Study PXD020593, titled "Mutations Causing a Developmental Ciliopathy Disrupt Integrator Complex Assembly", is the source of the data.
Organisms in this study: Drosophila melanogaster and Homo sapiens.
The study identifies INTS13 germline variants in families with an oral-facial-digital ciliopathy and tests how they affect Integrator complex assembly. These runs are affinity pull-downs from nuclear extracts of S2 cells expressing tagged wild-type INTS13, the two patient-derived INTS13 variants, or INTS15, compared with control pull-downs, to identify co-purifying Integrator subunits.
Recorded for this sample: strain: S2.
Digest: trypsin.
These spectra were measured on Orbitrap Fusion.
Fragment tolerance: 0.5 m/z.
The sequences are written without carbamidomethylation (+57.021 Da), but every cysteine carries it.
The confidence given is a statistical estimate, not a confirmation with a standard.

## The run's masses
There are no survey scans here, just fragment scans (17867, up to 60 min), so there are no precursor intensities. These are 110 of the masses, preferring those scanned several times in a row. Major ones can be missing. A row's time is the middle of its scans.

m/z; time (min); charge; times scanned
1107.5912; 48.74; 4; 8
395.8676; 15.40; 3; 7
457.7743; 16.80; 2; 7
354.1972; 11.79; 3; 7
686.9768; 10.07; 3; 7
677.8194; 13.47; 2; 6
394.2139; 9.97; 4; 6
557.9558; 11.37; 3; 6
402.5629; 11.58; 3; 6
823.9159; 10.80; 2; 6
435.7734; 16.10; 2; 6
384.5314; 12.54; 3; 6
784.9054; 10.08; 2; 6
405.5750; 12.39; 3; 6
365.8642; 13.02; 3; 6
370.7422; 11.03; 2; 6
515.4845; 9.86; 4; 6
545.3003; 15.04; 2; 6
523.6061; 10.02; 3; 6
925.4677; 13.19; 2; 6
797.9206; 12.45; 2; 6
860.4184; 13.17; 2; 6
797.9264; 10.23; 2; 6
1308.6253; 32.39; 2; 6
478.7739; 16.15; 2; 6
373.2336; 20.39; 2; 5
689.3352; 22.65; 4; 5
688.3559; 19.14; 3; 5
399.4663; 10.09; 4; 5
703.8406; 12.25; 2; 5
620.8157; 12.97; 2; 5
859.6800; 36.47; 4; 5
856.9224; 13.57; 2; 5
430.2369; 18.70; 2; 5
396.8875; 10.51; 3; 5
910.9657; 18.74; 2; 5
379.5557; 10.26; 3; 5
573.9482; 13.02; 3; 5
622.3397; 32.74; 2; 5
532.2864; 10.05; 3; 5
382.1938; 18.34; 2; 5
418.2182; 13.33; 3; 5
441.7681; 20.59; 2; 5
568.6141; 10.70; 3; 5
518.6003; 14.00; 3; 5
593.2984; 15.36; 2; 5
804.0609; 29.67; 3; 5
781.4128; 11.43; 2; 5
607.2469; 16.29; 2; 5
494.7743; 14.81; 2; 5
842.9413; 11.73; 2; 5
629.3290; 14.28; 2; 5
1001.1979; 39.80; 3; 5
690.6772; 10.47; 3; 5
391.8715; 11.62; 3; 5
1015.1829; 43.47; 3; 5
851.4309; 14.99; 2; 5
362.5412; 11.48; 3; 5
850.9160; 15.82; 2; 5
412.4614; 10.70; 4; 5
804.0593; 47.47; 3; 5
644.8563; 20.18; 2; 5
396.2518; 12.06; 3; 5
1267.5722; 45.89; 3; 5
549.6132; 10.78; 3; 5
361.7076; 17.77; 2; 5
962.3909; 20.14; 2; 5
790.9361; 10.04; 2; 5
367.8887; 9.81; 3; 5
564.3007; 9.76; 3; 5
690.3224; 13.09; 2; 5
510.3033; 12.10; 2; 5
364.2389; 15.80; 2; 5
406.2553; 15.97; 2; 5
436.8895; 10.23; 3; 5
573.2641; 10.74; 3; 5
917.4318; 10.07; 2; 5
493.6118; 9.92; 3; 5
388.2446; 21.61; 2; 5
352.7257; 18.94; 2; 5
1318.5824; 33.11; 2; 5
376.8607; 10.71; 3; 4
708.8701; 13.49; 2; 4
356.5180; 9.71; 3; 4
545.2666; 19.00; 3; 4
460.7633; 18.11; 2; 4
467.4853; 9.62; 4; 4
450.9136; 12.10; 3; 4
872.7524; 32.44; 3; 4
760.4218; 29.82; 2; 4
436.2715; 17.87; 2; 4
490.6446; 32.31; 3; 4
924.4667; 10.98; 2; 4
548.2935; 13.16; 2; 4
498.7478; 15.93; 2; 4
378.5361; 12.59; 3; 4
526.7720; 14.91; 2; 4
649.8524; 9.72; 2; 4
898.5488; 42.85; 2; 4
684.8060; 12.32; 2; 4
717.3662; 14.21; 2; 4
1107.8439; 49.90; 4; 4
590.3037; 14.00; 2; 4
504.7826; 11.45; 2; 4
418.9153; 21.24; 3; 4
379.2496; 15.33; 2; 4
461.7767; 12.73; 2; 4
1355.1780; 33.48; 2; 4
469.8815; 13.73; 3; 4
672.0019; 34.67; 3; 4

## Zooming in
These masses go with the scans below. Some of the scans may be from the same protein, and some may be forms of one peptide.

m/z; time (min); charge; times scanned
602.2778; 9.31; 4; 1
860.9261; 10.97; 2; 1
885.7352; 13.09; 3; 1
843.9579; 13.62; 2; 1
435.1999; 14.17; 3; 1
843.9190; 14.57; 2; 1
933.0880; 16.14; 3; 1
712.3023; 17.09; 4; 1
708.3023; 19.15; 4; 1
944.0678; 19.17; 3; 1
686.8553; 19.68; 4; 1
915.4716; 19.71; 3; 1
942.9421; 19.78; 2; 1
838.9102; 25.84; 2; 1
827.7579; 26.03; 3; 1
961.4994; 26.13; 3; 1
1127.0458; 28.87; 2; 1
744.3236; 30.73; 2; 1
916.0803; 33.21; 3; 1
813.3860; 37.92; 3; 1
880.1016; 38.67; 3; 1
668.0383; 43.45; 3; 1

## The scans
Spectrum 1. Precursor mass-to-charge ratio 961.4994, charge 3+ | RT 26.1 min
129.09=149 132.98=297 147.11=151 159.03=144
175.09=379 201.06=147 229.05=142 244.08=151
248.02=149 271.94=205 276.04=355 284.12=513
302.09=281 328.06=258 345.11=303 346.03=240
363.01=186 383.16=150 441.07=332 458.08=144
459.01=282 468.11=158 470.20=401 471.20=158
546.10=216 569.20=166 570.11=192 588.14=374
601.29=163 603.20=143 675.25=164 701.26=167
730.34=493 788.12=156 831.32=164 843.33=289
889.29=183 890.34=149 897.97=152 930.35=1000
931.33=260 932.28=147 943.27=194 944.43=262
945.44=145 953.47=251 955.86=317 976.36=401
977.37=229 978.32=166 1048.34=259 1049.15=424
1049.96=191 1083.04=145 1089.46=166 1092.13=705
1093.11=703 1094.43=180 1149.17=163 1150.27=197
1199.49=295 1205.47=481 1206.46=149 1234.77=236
Sequence: TSIIATISPGHKDIEETLSTLEYAHR (confidence 99%)
Peaks accounted for: 1092.13 is y(19)^2, 284.12 is b(3)-H2O, 976.36 is y(8), 175.09 is y(1), 955.86 is precursor-H2O^3, 1199.49 is y(21)^2, 302.09 is b(3), 1048.34 is b(20)^2 or y(18)^2, 1234.77 is y(22)^2, 977.37 is y(8) isotope, 546.10 is y(4), 889.29 is y(7), 569.20 is b(6)-H2O, 1089.46 is y(9), 675.25 is y(5), 788.12 is y(6), 383.16 is y(3)

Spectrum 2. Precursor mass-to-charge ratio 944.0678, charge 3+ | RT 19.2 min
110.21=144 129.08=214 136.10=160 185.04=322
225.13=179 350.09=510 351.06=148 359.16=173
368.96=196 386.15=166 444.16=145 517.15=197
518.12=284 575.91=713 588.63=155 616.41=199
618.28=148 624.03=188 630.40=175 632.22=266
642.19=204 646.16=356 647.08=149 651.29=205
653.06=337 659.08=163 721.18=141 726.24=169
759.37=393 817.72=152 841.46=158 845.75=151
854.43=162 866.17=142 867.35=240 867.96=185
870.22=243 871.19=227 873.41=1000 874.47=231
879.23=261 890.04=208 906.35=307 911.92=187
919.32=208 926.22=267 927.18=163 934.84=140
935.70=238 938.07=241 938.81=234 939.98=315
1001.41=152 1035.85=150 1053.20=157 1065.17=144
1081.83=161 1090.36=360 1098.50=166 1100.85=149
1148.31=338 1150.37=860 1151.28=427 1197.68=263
Sequence: IVHSVDYYNHCEYPYEDEMPNR (confidence 99%)
Peaks accounted for: 873.41 is y(20)^3, 1150.37 is y(9), 575.91 is y(9)^2, 350.09 is b(3), 1151.28 is y(9) isotope, 759.37 is b(12)^2, 1090.36 is y(16)^2, 646.16 is y(5), 1148.31 is y(17)^2, 185.04 is a(2), 906.35 is y(21)^3, 1197.68 is y(18)^2, 870.22 is y(13)^2, 938.07 is precursor-H2O^3, 651.29 is b(6), 517.15 is y(4), 386.15 is y(3), 136.10 is imm Y, 1053.20 is y(8), 1035.85 is b(16)^2, 647.08 is y(5) isotope, 351.06 is b(3) isotope, 110.21 is imm H

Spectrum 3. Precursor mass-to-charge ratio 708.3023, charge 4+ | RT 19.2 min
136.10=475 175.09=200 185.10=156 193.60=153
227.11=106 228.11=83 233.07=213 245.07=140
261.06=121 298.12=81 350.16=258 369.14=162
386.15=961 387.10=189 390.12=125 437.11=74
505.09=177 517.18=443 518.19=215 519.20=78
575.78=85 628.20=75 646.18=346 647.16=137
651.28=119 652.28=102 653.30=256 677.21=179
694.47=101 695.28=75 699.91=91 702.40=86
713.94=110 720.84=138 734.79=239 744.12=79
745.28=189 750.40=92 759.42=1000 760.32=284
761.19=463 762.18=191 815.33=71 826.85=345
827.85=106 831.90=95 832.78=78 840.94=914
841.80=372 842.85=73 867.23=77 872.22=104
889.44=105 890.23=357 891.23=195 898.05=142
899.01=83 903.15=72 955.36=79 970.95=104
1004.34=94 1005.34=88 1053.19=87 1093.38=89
Same neutral mass as scan 2, at another charge and at about the same time. The peaks in common include scan 2's b(3), b(6), b(12)^2, y(3), y(4), y(5) and y(9)^2.
Sequence: IVHSVDYYNHCEYPYEDEMPNR (confidence 99%)
Peaks accounted for: 759.42 is b(12)^2, 386.15 is y(3), 840.94 is b(13)^2, 136.10 is imm Y, 761.19 is y(6), 517.18 is y(4), 890.23 is y(7), 646.18 is y(5), 350.16 is b(3), 175.09 is y(1), 891.23 is y(7) isotope, 762.18 is y(6) isotope, 387.10 is y(3) isotope, 369.14 is y(3)-NH3, 185.10 is a(2), 193.60 is y(3)^2, 647.16 is y(5) isotope, 651.28 is b(6), 889.44 is b(14)^2, 970.95 is b(15)^2, 831.90 is b(13)-H2O^2, 750.40 is b(12)-H2O^2, 1093.38 is b(17)^2, 575.78 is y(9)^2, 628.20 is y(5)-H2O, 437.11 is b(4)

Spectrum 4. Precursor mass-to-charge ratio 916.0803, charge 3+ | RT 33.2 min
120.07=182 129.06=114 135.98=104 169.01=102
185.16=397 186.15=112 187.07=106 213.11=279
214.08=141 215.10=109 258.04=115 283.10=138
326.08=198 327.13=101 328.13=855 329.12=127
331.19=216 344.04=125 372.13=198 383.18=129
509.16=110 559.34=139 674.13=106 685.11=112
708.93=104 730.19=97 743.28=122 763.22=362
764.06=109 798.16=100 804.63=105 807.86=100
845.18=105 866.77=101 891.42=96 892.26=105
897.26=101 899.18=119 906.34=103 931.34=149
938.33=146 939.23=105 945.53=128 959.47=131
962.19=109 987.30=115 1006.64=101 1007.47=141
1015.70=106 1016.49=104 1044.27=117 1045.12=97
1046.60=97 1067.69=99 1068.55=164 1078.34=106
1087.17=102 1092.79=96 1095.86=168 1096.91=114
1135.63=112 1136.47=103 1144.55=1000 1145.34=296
Sequence: IVDMPCNEMNVDHFIQEVEDVGR (confidence 90%)
Peaks accounted for: 1144.55 is y(19)^2, 328.13 is b(3), 185.16 is a(2), 763.22 is y(19)^3 or y(13)-H2O^2, 213.11 is b(2), 331.19 is y(3), 120.07 is imm F, 1095.86 is y(18)^2, 931.34 is y(8) or a(8)

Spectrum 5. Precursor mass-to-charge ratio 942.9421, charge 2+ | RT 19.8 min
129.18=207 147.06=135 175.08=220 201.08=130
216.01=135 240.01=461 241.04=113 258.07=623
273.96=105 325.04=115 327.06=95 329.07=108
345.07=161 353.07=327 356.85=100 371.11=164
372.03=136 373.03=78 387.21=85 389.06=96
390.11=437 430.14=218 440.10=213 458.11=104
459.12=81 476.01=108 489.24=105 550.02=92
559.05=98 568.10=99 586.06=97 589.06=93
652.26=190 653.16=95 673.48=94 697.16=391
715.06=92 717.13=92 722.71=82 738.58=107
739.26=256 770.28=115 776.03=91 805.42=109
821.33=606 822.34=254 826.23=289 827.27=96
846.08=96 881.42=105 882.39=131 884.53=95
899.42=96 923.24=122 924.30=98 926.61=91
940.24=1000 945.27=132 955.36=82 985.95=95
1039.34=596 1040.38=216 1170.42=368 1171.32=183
Sequence: EQLSQEMVNSSYVSQR (confidence 99%)
Peaks accounted for: 940.24 is y(8), 258.07 is b(2), 1039.34 is y(9), 240.01 is b(2)-H2O, 390.11 is y(3), 697.16 is b(6)-H2O, 1170.42 is y(10), 353.07 is b(3)-H2O, 826.23 is y(7), 739.26 is y(6), 175.08 is y(1), 430.14 is a(4), 1040.38 is y(9) isotope, 440.10 is b(4)-H2O, 652.26 is y(5), 1171.32 is y(10) isotope, 371.11 is b(3), 945.27 is b(8), 489.24 is y(4), 458.11 is b(4), 568.10 is b(5)-H2O, 586.06 is b(5), 846.08 is b(7), 827.27 is y(7) isotope, 653.16 is y(5) isotope, 715.06 is b(6)

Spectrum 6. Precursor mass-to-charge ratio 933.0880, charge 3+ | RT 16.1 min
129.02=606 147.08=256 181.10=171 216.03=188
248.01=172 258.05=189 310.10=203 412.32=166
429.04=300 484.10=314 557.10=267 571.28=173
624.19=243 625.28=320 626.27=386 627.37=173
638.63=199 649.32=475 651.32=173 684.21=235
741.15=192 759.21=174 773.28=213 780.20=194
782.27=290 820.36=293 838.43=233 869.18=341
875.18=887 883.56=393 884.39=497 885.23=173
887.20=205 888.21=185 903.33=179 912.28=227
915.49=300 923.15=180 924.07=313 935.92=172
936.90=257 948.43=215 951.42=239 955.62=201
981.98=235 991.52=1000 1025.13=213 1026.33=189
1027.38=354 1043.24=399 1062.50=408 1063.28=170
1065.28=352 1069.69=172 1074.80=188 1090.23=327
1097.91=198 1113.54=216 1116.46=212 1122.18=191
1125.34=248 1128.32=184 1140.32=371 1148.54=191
Sequence: SSPTETAAAASGGEVDIKTEDSSGDGETK (confidence 99%)
Peaks accounted for: 991.52 is y(20)^2, 875.18 is y(27)^3 or y(17)-H2O^2, 129.02 is y(1)-H2O, 884.39 is y(17)^2, 1062.50 is y(22)^2, 1027.38 is y(21)^2, 147.08 is y(1), 1125.34 is y(11) or b(24)^2, 912.28 is y(18)^2, 773.28 is b(17)^2, 1097.91 is y(23)^2, 780.20 is y(8), 1148.54 is y(24)^2, 248.01 is y(2)

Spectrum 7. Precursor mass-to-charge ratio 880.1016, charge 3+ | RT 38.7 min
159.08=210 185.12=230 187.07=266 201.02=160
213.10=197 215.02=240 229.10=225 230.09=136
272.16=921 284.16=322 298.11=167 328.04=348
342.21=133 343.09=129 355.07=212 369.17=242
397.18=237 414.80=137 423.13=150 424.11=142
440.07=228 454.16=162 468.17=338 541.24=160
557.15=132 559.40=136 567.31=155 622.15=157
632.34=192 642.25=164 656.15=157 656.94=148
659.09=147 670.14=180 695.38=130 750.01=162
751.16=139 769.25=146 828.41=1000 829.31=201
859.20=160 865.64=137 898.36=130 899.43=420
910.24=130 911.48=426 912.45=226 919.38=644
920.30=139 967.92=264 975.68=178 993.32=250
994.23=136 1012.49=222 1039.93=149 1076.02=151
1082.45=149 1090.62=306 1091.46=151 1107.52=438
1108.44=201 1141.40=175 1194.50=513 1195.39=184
Sequence: DEPPPSGGGGGGGSAGFLEPPAALPPPPR (confidence 60%)
Peaks accounted for: 828.41 is y(17)-H2O^2, 272.16 is y(2), 369.17 is y(3), 185.12 is y(3)^2, 1012.49 is y(10), 1141.40 is y(11), 342.21 is b(3)

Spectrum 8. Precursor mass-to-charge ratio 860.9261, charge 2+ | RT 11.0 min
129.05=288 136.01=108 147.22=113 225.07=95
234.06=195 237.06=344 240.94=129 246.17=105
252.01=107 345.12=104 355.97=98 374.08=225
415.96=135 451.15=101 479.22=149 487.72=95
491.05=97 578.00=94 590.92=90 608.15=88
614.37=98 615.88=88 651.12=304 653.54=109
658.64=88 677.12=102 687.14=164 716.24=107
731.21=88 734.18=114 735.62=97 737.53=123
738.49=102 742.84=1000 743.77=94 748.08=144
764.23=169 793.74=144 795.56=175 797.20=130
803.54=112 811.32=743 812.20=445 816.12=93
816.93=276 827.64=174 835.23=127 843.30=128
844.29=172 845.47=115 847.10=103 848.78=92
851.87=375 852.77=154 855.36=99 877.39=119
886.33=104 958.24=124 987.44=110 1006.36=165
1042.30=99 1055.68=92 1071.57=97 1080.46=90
Sequence: VHHNQVEIICQESK (confidence 99%)
Peaks accounted for: 742.84 is y(12)^2, 811.32 is y(13)^2, 851.87 is precursor-H2O^2, 237.06 is b(2), 651.12 is y(5), 129.05 is y(1)-H2O, 374.08 is b(3), 234.06 is y(2), 844.29 is b(7), 764.23 is y(6), 1006.36 is y(8), 877.39 is y(7), 845.47 is b(7) isotope, 345.12 is y(3)-H2O, 491.05 is y(4)

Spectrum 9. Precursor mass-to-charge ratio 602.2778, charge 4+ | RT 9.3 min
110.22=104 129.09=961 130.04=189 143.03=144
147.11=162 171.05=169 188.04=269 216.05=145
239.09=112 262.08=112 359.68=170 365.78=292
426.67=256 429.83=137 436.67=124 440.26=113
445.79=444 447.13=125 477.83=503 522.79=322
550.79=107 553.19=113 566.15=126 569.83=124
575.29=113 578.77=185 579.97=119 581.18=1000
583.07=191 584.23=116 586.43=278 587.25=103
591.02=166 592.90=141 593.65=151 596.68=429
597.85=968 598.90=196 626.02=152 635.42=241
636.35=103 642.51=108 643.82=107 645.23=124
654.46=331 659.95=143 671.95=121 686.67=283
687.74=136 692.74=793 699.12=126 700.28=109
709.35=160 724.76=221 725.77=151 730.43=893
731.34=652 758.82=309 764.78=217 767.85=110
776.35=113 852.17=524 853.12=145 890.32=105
Sequence: NTDN[Deamidated]GDGSKVEEDGEKPSVGKDK (confidence 85%)
Peaks accounted for: 597.85 is precursor-H2O^4, 129.09 is y(1)-H2O, 730.43 is y(7), 692.74 is y(20)^3, 445.79 is b(9)^2, 522.79 is y(10)^2, 758.82 is y(14)^2, 188.04 is a(2), 147.11 is y(1), 709.35 is y(13)^2, 216.05 is b(2), 447.13 is y(4), 262.08 is y(2), 890.32 is b(9)

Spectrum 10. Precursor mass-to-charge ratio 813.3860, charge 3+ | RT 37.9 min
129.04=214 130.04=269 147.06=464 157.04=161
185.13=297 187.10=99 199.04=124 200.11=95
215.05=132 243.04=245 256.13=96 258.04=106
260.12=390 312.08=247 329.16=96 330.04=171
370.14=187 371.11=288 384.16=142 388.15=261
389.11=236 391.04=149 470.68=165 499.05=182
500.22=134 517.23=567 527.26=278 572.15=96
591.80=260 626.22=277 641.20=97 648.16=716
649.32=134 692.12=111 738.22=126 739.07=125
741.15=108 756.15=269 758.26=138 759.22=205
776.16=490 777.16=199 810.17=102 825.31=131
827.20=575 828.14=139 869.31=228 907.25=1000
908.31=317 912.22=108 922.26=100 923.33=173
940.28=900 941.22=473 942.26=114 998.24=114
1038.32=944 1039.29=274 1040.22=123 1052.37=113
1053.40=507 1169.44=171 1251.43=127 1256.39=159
Sequence: ALAQQEDALLESMMMQMEQIK (confidence 99%)
Peaks accounted for: 907.25 is y(7), 1038.32 is y(8), 940.28 is b(9), 648.16 is y(5), 827.20 is b(8), 517.23 is y(4), 1053.40 is b(10), 776.16 is y(6), 941.22 is b(9) isotope, 147.06 is y(1), 260.12 is y(2), 908.31 is y(7) isotope, 371.11 is y(3)-NH3, 527.26 is b(10)^2, 626.22 is b(12)-H2O^2, 1039.29 is y(8) isotope, 756.15 is b(7), 388.15 is y(3), 591.80 is b(11)^2, 243.04 is y(2)-NH3, 759.22 is y(6)-NH3, 777.16 is y(6) isotope, 370.14 is y(3)-H2O, 923.33 is b(9)-NH3, 1169.44 is y(9), 157.04 is a(2), 1256.39 is y(10), 384.16 is b(4), 828.14 is b(8) isotope, 758.26 is y(6)-H2O, 649.32 is y(5) isotope, 1251.43 is b(12)-H2O, 738.22 is b(7)-H2O, 810.17 is b(8)-NH3, 922.26 is b(9)-H2O, 641.20 is b(6), 256.13 is b(3)

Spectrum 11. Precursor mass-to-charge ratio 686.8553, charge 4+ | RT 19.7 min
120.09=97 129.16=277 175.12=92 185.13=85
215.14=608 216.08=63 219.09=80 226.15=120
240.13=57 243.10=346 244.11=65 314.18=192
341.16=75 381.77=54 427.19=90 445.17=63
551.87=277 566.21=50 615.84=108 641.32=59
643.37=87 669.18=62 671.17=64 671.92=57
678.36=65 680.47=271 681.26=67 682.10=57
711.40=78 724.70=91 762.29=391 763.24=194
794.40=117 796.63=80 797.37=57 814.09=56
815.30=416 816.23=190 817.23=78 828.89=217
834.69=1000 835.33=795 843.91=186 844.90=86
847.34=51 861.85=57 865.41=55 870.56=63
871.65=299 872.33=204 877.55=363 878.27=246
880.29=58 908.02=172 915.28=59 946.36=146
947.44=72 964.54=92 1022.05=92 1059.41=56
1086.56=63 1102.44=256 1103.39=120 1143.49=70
Sequence: LEGGTDEDLKVLDEKPKDPVVYER (confidence 99%)
Peaks accounted for: 834.69 is y(22)^3, 215.14 is a(2), 762.29 is y(6), 877.55 is y(7), 243.10 is b(2), 551.87 is y(9)^2, 680.47 is y(11)^2, 1102.44 is y(9), 763.24 is y(6) isotope, 843.91 is y(14)^2, 908.02 is y(15)^2, 1103.39 is y(9) isotope, 794.40 is y(13)^2, 615.84 is y(10)^2, 964.54 is y(16)^2, 1022.05 is y(17)^2, 175.12 is y(1), 724.70 is y(18)^3, 643.37 is y(16)^3, 870.56 is b(16)^2, 1086.56 is y(18)^2, 381.77 is y(6)^2, 566.21 is y(4)

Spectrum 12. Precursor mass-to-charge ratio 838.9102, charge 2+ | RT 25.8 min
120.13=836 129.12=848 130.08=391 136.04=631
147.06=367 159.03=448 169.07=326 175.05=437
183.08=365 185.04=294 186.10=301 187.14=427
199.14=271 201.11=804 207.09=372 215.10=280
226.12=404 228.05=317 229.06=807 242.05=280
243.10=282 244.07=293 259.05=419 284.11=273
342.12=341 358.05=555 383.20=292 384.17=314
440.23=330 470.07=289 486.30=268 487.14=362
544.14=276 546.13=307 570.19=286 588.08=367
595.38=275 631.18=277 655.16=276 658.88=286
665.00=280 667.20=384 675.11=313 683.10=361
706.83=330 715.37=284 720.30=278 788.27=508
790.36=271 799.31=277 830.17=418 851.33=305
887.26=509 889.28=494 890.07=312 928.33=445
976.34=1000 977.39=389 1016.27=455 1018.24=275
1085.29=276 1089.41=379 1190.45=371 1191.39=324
Compared with scan 1, this peptide measures about 1205.67 Da lighter. Shared peaks include scan 1's y(1), y(3), y(4), y(5), y(8) and y(9).
Sequence: DIEETLSTLEYAHR (confidence 99%)
Peaks accounted for: 976.34 is y(8), 229.06 is b(2), 201.11 is a(2), 136.04 is imm Y, 358.05 is b(3), 788.27 is y(6) or b(7), 889.28 is y(7) or b(8), 175.05 is y(1), 830.17 is precursor-H2O^2, 977.39 is y(8) isotope, 1089.41 is y(9), 1190.45 is y(10), 588.08 is b(5), 487.14 is b(4), 1191.39 is y(10) isotope, 675.11 is y(5), 546.13 is y(4), 383.20 is y(3), 470.07 is b(4)-NH3, 570.19 is b(5)-H2O

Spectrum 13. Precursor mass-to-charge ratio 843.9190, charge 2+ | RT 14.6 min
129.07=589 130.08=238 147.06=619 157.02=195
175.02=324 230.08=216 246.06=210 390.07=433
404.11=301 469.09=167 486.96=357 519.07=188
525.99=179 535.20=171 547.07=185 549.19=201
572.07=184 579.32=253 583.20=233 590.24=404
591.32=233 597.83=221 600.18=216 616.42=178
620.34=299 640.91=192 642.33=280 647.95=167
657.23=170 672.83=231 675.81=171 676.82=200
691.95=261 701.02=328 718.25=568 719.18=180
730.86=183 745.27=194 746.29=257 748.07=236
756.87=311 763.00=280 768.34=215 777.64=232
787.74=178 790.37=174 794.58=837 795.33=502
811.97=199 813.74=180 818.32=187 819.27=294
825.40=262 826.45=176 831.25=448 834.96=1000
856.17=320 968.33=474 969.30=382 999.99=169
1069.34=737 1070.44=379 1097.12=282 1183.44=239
Sequence: SSNDTITHIQAESGVK (confidence 99%)
Peaks accounted for: 834.96 is precursor-H2O^2, 1069.34 is y(10), 147.06 is y(1) or a(2), 129.07 is y(1)-H2O, 718.25 is y(7), 968.33 is y(9), 831.25 is y(8), 390.07 is y(4), 590.24 is y(6), 1070.44 is y(10) isotope, 486.96 is b(5)-H2O, 175.02 is b(2), 856.17 is b(8), 756.87 is y(14)^2, 404.11 is b(4), 642.33 is y(12)^2, 600.18 is b(6)-H2O, 246.06 is y(2), 157.02 is b(2)-H2O, 519.07 is y(5), 572.07 is y(6)-H2O, 535.20 is y(10)^2

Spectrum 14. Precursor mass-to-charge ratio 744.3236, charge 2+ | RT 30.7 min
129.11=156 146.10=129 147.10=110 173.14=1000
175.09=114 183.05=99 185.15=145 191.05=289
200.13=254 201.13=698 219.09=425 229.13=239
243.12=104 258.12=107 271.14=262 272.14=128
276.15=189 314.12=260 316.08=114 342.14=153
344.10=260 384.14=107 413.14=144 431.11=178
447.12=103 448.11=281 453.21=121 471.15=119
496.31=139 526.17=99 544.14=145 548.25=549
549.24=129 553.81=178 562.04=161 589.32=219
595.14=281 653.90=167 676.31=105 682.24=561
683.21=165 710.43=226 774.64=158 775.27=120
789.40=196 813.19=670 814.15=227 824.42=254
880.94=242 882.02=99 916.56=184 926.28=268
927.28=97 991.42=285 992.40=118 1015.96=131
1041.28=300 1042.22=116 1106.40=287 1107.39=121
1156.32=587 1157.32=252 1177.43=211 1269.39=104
Sequence: MSIDDIMSFGDEK (confidence 99%)
Peaks accounted for: 813.19 is y(7), 1156.32 is y(10), 682.24 is y(6), 219.09 is b(2), 1041.28 is y(9), 191.05 is a(2), 448.11 is y(4), 595.14 is y(5), 926.28 is y(8), 314.12 is b(3)-H2O, 1157.32 is y(10) isotope, 814.15 is y(7) isotope, 276.15 is y(2), 683.21 is y(6) isotope, 562.04 is b(5), 544.14 is b(5)-H2O, 1042.22 is y(9) isotope, 1269.39 is y(11), 447.12 is b(4), 927.28 is y(8) isotope

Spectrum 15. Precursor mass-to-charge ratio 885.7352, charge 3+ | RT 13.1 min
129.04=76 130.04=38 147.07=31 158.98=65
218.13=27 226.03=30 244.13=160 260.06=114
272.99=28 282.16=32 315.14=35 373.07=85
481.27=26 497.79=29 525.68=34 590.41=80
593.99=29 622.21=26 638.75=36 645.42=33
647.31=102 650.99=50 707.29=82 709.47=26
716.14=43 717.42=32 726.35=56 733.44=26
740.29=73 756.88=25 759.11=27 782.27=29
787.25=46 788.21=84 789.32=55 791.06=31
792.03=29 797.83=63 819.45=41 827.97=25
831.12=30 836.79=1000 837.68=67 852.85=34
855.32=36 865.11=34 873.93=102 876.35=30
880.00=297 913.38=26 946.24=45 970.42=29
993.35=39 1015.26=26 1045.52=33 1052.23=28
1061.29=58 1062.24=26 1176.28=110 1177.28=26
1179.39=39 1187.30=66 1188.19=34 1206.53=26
Sequence: KPVRPVNSDGENWDDDDAENSAPK (confidence 99%)
Peaks accounted for: 836.79 is b(23)^3, 244.13 is y(2), 1176.28 is y(11), 647.31 is b(12)^2, 740.29 is b(13)^2, 158.98 is imm W, 797.83 is b(14)^2, 1061.29 is y(10), 946.24 is y(9), 716.14 is y(7), 993.35 is b(9), 1179.39 is b(11), 855.32 is b(15)^2, 315.14 is y(3), 525.68 is b(10)^2, 147.07 is y(1), 970.42 is b(17)^2, 1177.28 is y(11) isotope, 1062.24 is y(10) isotope, 481.27 is b(4)

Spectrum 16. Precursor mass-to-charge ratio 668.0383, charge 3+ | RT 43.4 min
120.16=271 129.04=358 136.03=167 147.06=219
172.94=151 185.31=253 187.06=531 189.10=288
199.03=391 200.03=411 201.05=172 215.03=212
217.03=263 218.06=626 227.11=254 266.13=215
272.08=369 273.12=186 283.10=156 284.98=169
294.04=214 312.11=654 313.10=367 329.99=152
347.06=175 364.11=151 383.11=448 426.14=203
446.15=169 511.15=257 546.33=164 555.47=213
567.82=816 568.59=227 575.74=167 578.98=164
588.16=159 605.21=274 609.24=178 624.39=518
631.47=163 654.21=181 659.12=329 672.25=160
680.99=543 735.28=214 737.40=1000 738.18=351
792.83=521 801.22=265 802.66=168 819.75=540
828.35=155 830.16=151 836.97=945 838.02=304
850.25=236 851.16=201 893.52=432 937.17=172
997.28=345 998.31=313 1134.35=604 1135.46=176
Sequence: ESLAQLLIHFLQYVEAK (confidence 99%)
Peaks accounted for: 737.40 is y(6) or y(12)^2, 836.97 is y(14)^2, 567.82 is y(9)^2, 312.11 is b(3)-H2O, 218.06 is y(2), 1134.35 is y(9), 680.99 is y(11)^2, 624.39 is y(10)^2, 383.11 is b(4)-H2O, 893.52 is y(15)^2, 200.03 is y(2)-H2O, 199.03 is b(2)-H2O, 129.04 is y(1)-H2O, 997.28 is y(8), 189.10 is a(2), 120.16 is imm F, 801.22 is y(13)^2, 217.03 is b(2), 511.15 is b(5)-H2O, 850.25 is y(7), 147.06 is y(1), 609.24 is y(5), 1135.46 is y(9) isotope, 347.06 is y(3), 937.17 is y(16)^2, 446.15 is y(4), 136.03 is imm Y, 329.99 is b(3)

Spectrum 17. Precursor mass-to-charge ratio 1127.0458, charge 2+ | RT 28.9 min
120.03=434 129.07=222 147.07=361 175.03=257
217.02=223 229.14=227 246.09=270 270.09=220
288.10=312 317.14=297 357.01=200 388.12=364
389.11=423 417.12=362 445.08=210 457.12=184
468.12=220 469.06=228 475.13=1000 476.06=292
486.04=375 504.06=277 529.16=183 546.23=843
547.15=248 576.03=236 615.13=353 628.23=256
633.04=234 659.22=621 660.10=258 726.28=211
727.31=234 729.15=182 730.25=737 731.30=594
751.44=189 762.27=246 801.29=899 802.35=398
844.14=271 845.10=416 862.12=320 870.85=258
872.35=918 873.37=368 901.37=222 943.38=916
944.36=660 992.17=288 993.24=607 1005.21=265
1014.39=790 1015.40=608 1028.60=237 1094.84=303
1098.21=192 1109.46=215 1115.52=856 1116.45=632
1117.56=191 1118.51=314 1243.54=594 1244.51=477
Sequence: EGTFSENNMQTAAAAALASAAVK (confidence 99%)
Peaks accounted for: 475.13 is y(5), 872.35 is y(10), 943.38 is y(11), 801.29 is y(9), 1115.52 is y(13), 546.23 is y(6), 1014.39 is y(12), 730.25 is y(8), 944.36 is y(11) isotope, 1116.45 is y(13) isotope, 659.22 is y(7), 1015.40 is y(12) isotope, 993.24 is b(9)-NH3, 1243.54 is y(14), 1244.51 is y(14) isotope, 120.03 is imm F, 802.35 is y(9) isotope, 873.37 is y(10) isotope, 388.12 is y(4), 147.07 is y(1), 862.12 is b(8)-NH3, 288.10 is b(3), 317.14 is y(3), 476.06 is y(5) isotope, 992.17 is b(9)-H2O, 504.06 is b(5)-H2O, 246.09 is y(2), 660.10 is y(7) isotope, 547.15 is y(6) isotope, 633.04 is b(6)-H2O, 270.09 is b(3)-H2O, 457.12 is y(5)-H2O, 529.16 is y(6)-NH3

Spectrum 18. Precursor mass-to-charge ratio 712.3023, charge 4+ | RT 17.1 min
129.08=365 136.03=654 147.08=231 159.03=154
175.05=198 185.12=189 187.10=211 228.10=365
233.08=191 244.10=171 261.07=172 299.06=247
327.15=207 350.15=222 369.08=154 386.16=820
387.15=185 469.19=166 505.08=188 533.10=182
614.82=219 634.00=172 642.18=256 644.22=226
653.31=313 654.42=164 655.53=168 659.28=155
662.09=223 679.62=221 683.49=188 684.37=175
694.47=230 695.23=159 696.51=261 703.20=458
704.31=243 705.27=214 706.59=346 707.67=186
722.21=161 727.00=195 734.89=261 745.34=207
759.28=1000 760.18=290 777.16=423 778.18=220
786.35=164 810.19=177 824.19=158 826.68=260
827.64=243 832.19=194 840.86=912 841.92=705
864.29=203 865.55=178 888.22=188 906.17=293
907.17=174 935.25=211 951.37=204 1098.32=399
Compared with scan 2, this peptide measures about 16.00 Da heavier. Shared peaks include scan 2's b(3), b(12)^2 and y(3). Moved by the same mass, divided by the ion's charge: scan 2's y(4) to 533.10, y(5) to 662.09, y(16)^2 to 1098.32.
Sequence: IVHSVDYYNHCEYPYEDEM[Oxidation]PNR (confidence 99%)
Peaks accounted for: 759.28 is b(12)^2, 840.86 is b(13)^2, 386.16 is y(3), 136.03 is imm Y, 777.16 is y(6), 1098.32 is y(16)^2, 906.17 is y(7), 644.22 is y(5)-H2O, 662.09 is y(5), 350.15 is b(3), 778.18 is y(6) isotope, 614.82 is b(10)^2, 935.25 is y(14)^2, 175.05 is y(1), 185.12 is a(2), 888.22 is y(7)-H2O, 387.15 is y(3) isotope, 533.10 is y(4), 810.19 is y(12)^2, 907.17 is y(7) isotope, 369.08 is y(3)-NH3

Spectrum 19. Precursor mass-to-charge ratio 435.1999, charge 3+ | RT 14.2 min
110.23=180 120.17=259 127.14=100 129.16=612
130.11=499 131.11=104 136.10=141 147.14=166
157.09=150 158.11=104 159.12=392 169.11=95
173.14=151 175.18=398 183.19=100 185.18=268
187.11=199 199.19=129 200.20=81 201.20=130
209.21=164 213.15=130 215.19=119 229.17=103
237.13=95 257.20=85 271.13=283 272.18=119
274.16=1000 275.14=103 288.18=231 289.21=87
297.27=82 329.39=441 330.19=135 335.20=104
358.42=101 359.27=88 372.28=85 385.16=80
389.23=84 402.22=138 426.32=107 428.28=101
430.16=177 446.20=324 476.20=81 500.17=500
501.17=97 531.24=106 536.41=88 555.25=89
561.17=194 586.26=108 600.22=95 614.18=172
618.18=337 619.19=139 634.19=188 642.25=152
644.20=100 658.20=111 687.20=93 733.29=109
Sequence: MRPDWGDGDVR (confidence 99%)
Peaks accounted for: 274.16 is y(2), 500.17 is b(4), 175.18 is y(1), 159.12 is imm W, 618.18 is y(6), 446.20 is y(4), 271.13 is b(2)-NH3, 288.18 is b(2), 561.17 is y(5), 157.09 is y(1)-H2O, 619.19 is y(6) isotope, 501.17 is b(4) isotope, 389.23 is y(3), 385.16 is b(3)

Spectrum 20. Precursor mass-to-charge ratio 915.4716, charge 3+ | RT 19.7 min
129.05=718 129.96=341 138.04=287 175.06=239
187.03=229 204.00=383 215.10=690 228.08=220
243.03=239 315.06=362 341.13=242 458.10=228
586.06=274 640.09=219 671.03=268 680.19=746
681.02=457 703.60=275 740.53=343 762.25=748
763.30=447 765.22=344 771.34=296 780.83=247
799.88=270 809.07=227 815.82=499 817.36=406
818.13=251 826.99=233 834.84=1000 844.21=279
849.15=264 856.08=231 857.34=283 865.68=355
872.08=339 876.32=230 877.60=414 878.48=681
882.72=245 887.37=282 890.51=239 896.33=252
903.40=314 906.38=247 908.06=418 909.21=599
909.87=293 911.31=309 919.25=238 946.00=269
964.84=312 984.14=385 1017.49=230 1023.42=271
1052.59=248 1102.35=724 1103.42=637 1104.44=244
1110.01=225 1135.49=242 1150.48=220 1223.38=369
The same neutral mass as scan 11, at another charge and at about the same time. The peaks in common include that scan's b(2), y(1), y(6), y(7), y(9), y(14)^2, y(15)^2 and y(16)^2.
Sequence: LEGGTDEDLKVLDEKPKDPVVYER (confidence 90%)
Peaks accounted for: 762.25 is y(6), 1102.35 is y(9), 215.10 is a(2), 1103.42 is y(9) isotope, 815.82 is y(21)^3, 763.30 is y(6) isotope, 908.06 is y(15)^2, 877.60 is y(7), 817.36 is b(8), 1223.38 is y(21)^2, 964.84 is y(16)^2, 844.21 is y(14)^2, 243.03 is b(2), 175.06 is y(1), 458.10 is b(5)

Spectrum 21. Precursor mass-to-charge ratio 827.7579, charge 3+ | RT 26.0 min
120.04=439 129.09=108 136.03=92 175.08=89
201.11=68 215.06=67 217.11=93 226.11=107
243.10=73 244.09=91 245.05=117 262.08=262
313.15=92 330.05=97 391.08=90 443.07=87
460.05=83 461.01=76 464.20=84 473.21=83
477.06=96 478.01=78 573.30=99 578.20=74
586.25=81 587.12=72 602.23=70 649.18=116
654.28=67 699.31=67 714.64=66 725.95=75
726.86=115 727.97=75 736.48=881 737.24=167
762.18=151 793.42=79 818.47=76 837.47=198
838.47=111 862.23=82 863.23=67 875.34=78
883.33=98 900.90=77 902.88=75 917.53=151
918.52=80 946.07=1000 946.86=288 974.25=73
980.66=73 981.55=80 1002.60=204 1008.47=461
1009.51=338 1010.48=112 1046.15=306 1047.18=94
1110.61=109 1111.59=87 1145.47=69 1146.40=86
Sequence: FNESLGCSDPQTHPVLIIGQLR (confidence 99%)
Peaks accounted for: 946.07 is y(17)^2, 736.48 is y(13)^2, 1008.47 is y(9), 120.04 is imm F, 1009.51 is y(9) isotope, 1046.15 is y(19)^2, 262.08 is b(2), 1002.60 is y(18)^2, 837.47 is y(15)^2, 917.53 is y(16)^2, 245.05 is b(2)-NH3, 1110.61 is y(20)^2, 573.30 is b(5)-H2O or y(10)^2, 244.09 is b(2)-H2O, 391.08 is b(3), 175.08 is y(1), 473.21 is y(4), 460.05 is b(4)-H2O, 586.25 is y(5), 699.31 is y(6)

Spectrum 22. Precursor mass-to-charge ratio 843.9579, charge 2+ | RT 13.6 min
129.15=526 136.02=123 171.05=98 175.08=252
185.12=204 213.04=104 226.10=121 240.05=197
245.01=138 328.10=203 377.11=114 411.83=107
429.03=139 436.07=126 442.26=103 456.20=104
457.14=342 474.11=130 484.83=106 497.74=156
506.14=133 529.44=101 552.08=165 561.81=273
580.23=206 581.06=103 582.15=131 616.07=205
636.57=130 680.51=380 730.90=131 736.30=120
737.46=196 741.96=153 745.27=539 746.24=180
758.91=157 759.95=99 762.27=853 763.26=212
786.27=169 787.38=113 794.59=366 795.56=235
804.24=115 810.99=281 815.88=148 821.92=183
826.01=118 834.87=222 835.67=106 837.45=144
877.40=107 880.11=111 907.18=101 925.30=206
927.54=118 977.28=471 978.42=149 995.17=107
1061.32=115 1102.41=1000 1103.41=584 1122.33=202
Against scan 11, the neutral mass is about 1057.49 Da lighter. Shared peaks include scan 11's y(1), y(6), y(7), y(9), y(11)^2 and y(13)^2.
Sequence: VLDEKPKDPVVYER (confidence 99%)
Peaks accounted for: 1102.41 is y(9), 762.27 is y(6), 1103.41 is y(9) isotope, 745.27 is y(6)-NH3, 680.51 is y(11)^2, 794.59 is y(13)^2, 457.14 is b(4), 175.08 is y(1), 834.87 is precursor-H2O^2, 763.26 is y(6) isotope, 925.30 is b(8), 185.12 is a(2), 328.10 is b(3), 746.24 is y(6)-NH3 isotope, 136.02 is imm Y, 877.40 is y(7), 213.04 is b(2)

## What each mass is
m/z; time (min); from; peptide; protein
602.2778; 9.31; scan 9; NTDN[Deamidated]GDGSKVEEDGEKPSVGKDK; Ars2
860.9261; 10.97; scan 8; VHHNQVEIICQESK; Klp61F
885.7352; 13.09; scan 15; KPVRPVNSDGENWDDDDAENSAPK; Ars2
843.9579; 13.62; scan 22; VLDEKPKDPVVYER; Ars2
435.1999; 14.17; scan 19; MRPDWGDGDVR; Ars2
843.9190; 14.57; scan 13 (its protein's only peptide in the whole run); SSNDTITHIQAESGVK; Psi (rests on one peptide)
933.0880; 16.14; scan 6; SSPTETAAAASGGEVDIKTEDSSGDGETK; mor
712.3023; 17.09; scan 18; IVHSVDYYNHCEYPYEDEM[Oxidation]PNR; Ars2
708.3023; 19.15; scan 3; IVHSVDYYNHCEYPYEDEMPNR; Ars2
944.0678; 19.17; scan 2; IVHSVDYYNHCEYPYEDEMPNR; Ars2
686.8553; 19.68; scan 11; LEGGTDEDLKVLDEKPKDPVVYER; Ars2
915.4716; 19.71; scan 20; LEGGTDEDLKVLDEKPKDPVVYER; Ars2
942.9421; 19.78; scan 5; EQLSQEMVNSSYVSQR; Klp61F
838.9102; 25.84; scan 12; DIEETLSTLEYAHR; Klp61F
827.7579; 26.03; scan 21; FNESLGCSDPQTHPVLIIGQLR; grsm
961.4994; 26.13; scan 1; TSIIATISPGHKDIEETLSTLEYAHR; Klp61F
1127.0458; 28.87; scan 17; EGTFSENNMQTAAAAALASAAVK; mor
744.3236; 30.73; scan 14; MSIDDIMSFGDEK; mor
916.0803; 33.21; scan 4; IVDMPCNEMNVDHFIQEVEDVGR; grsm
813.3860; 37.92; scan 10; ALAQQEDALLESMMMQMEQIK; Klp61F
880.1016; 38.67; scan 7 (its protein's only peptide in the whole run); DEPPPSGGGGGGGSAGFLEPPAALPPPPR (uncertain); NR6A1, if the peptide is right (rests on one peptide)
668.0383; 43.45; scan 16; ESLAQLLIHFLQYVEAK; mor

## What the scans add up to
- Scans 1, 5, 8, 10 and 12: 5 peptides of Kinesin-like protein Klp61F (Klp61F, P46863). These scans cover residues 327-352, 565-580, 717-737 and 835-848 of its 1066 residues.
- Scans 2, 3, 9, 11, 15, 18, 19, 20 and 22: 6 peptides of Serrate RNA effector molecule homolog (Ars2, Q9V9K7). These scans cover residues 92-102, 263-286, 319-342, 469-491 and 718-739 of its 943 residues.
- Scans 4 and 21: 2 peptides of AT31511p (grsm, Q8IH82). These scans cover residues 129-150 and 325-347 of its 655 residues.
- Scans 6, 14, 16 and 17: 4 peptides of Brahma associated protein 155 kDa (mor, Q9VF03). These scans cover residues 51-67, 280-292, 889-917 and 938-960 of its 1209 residues.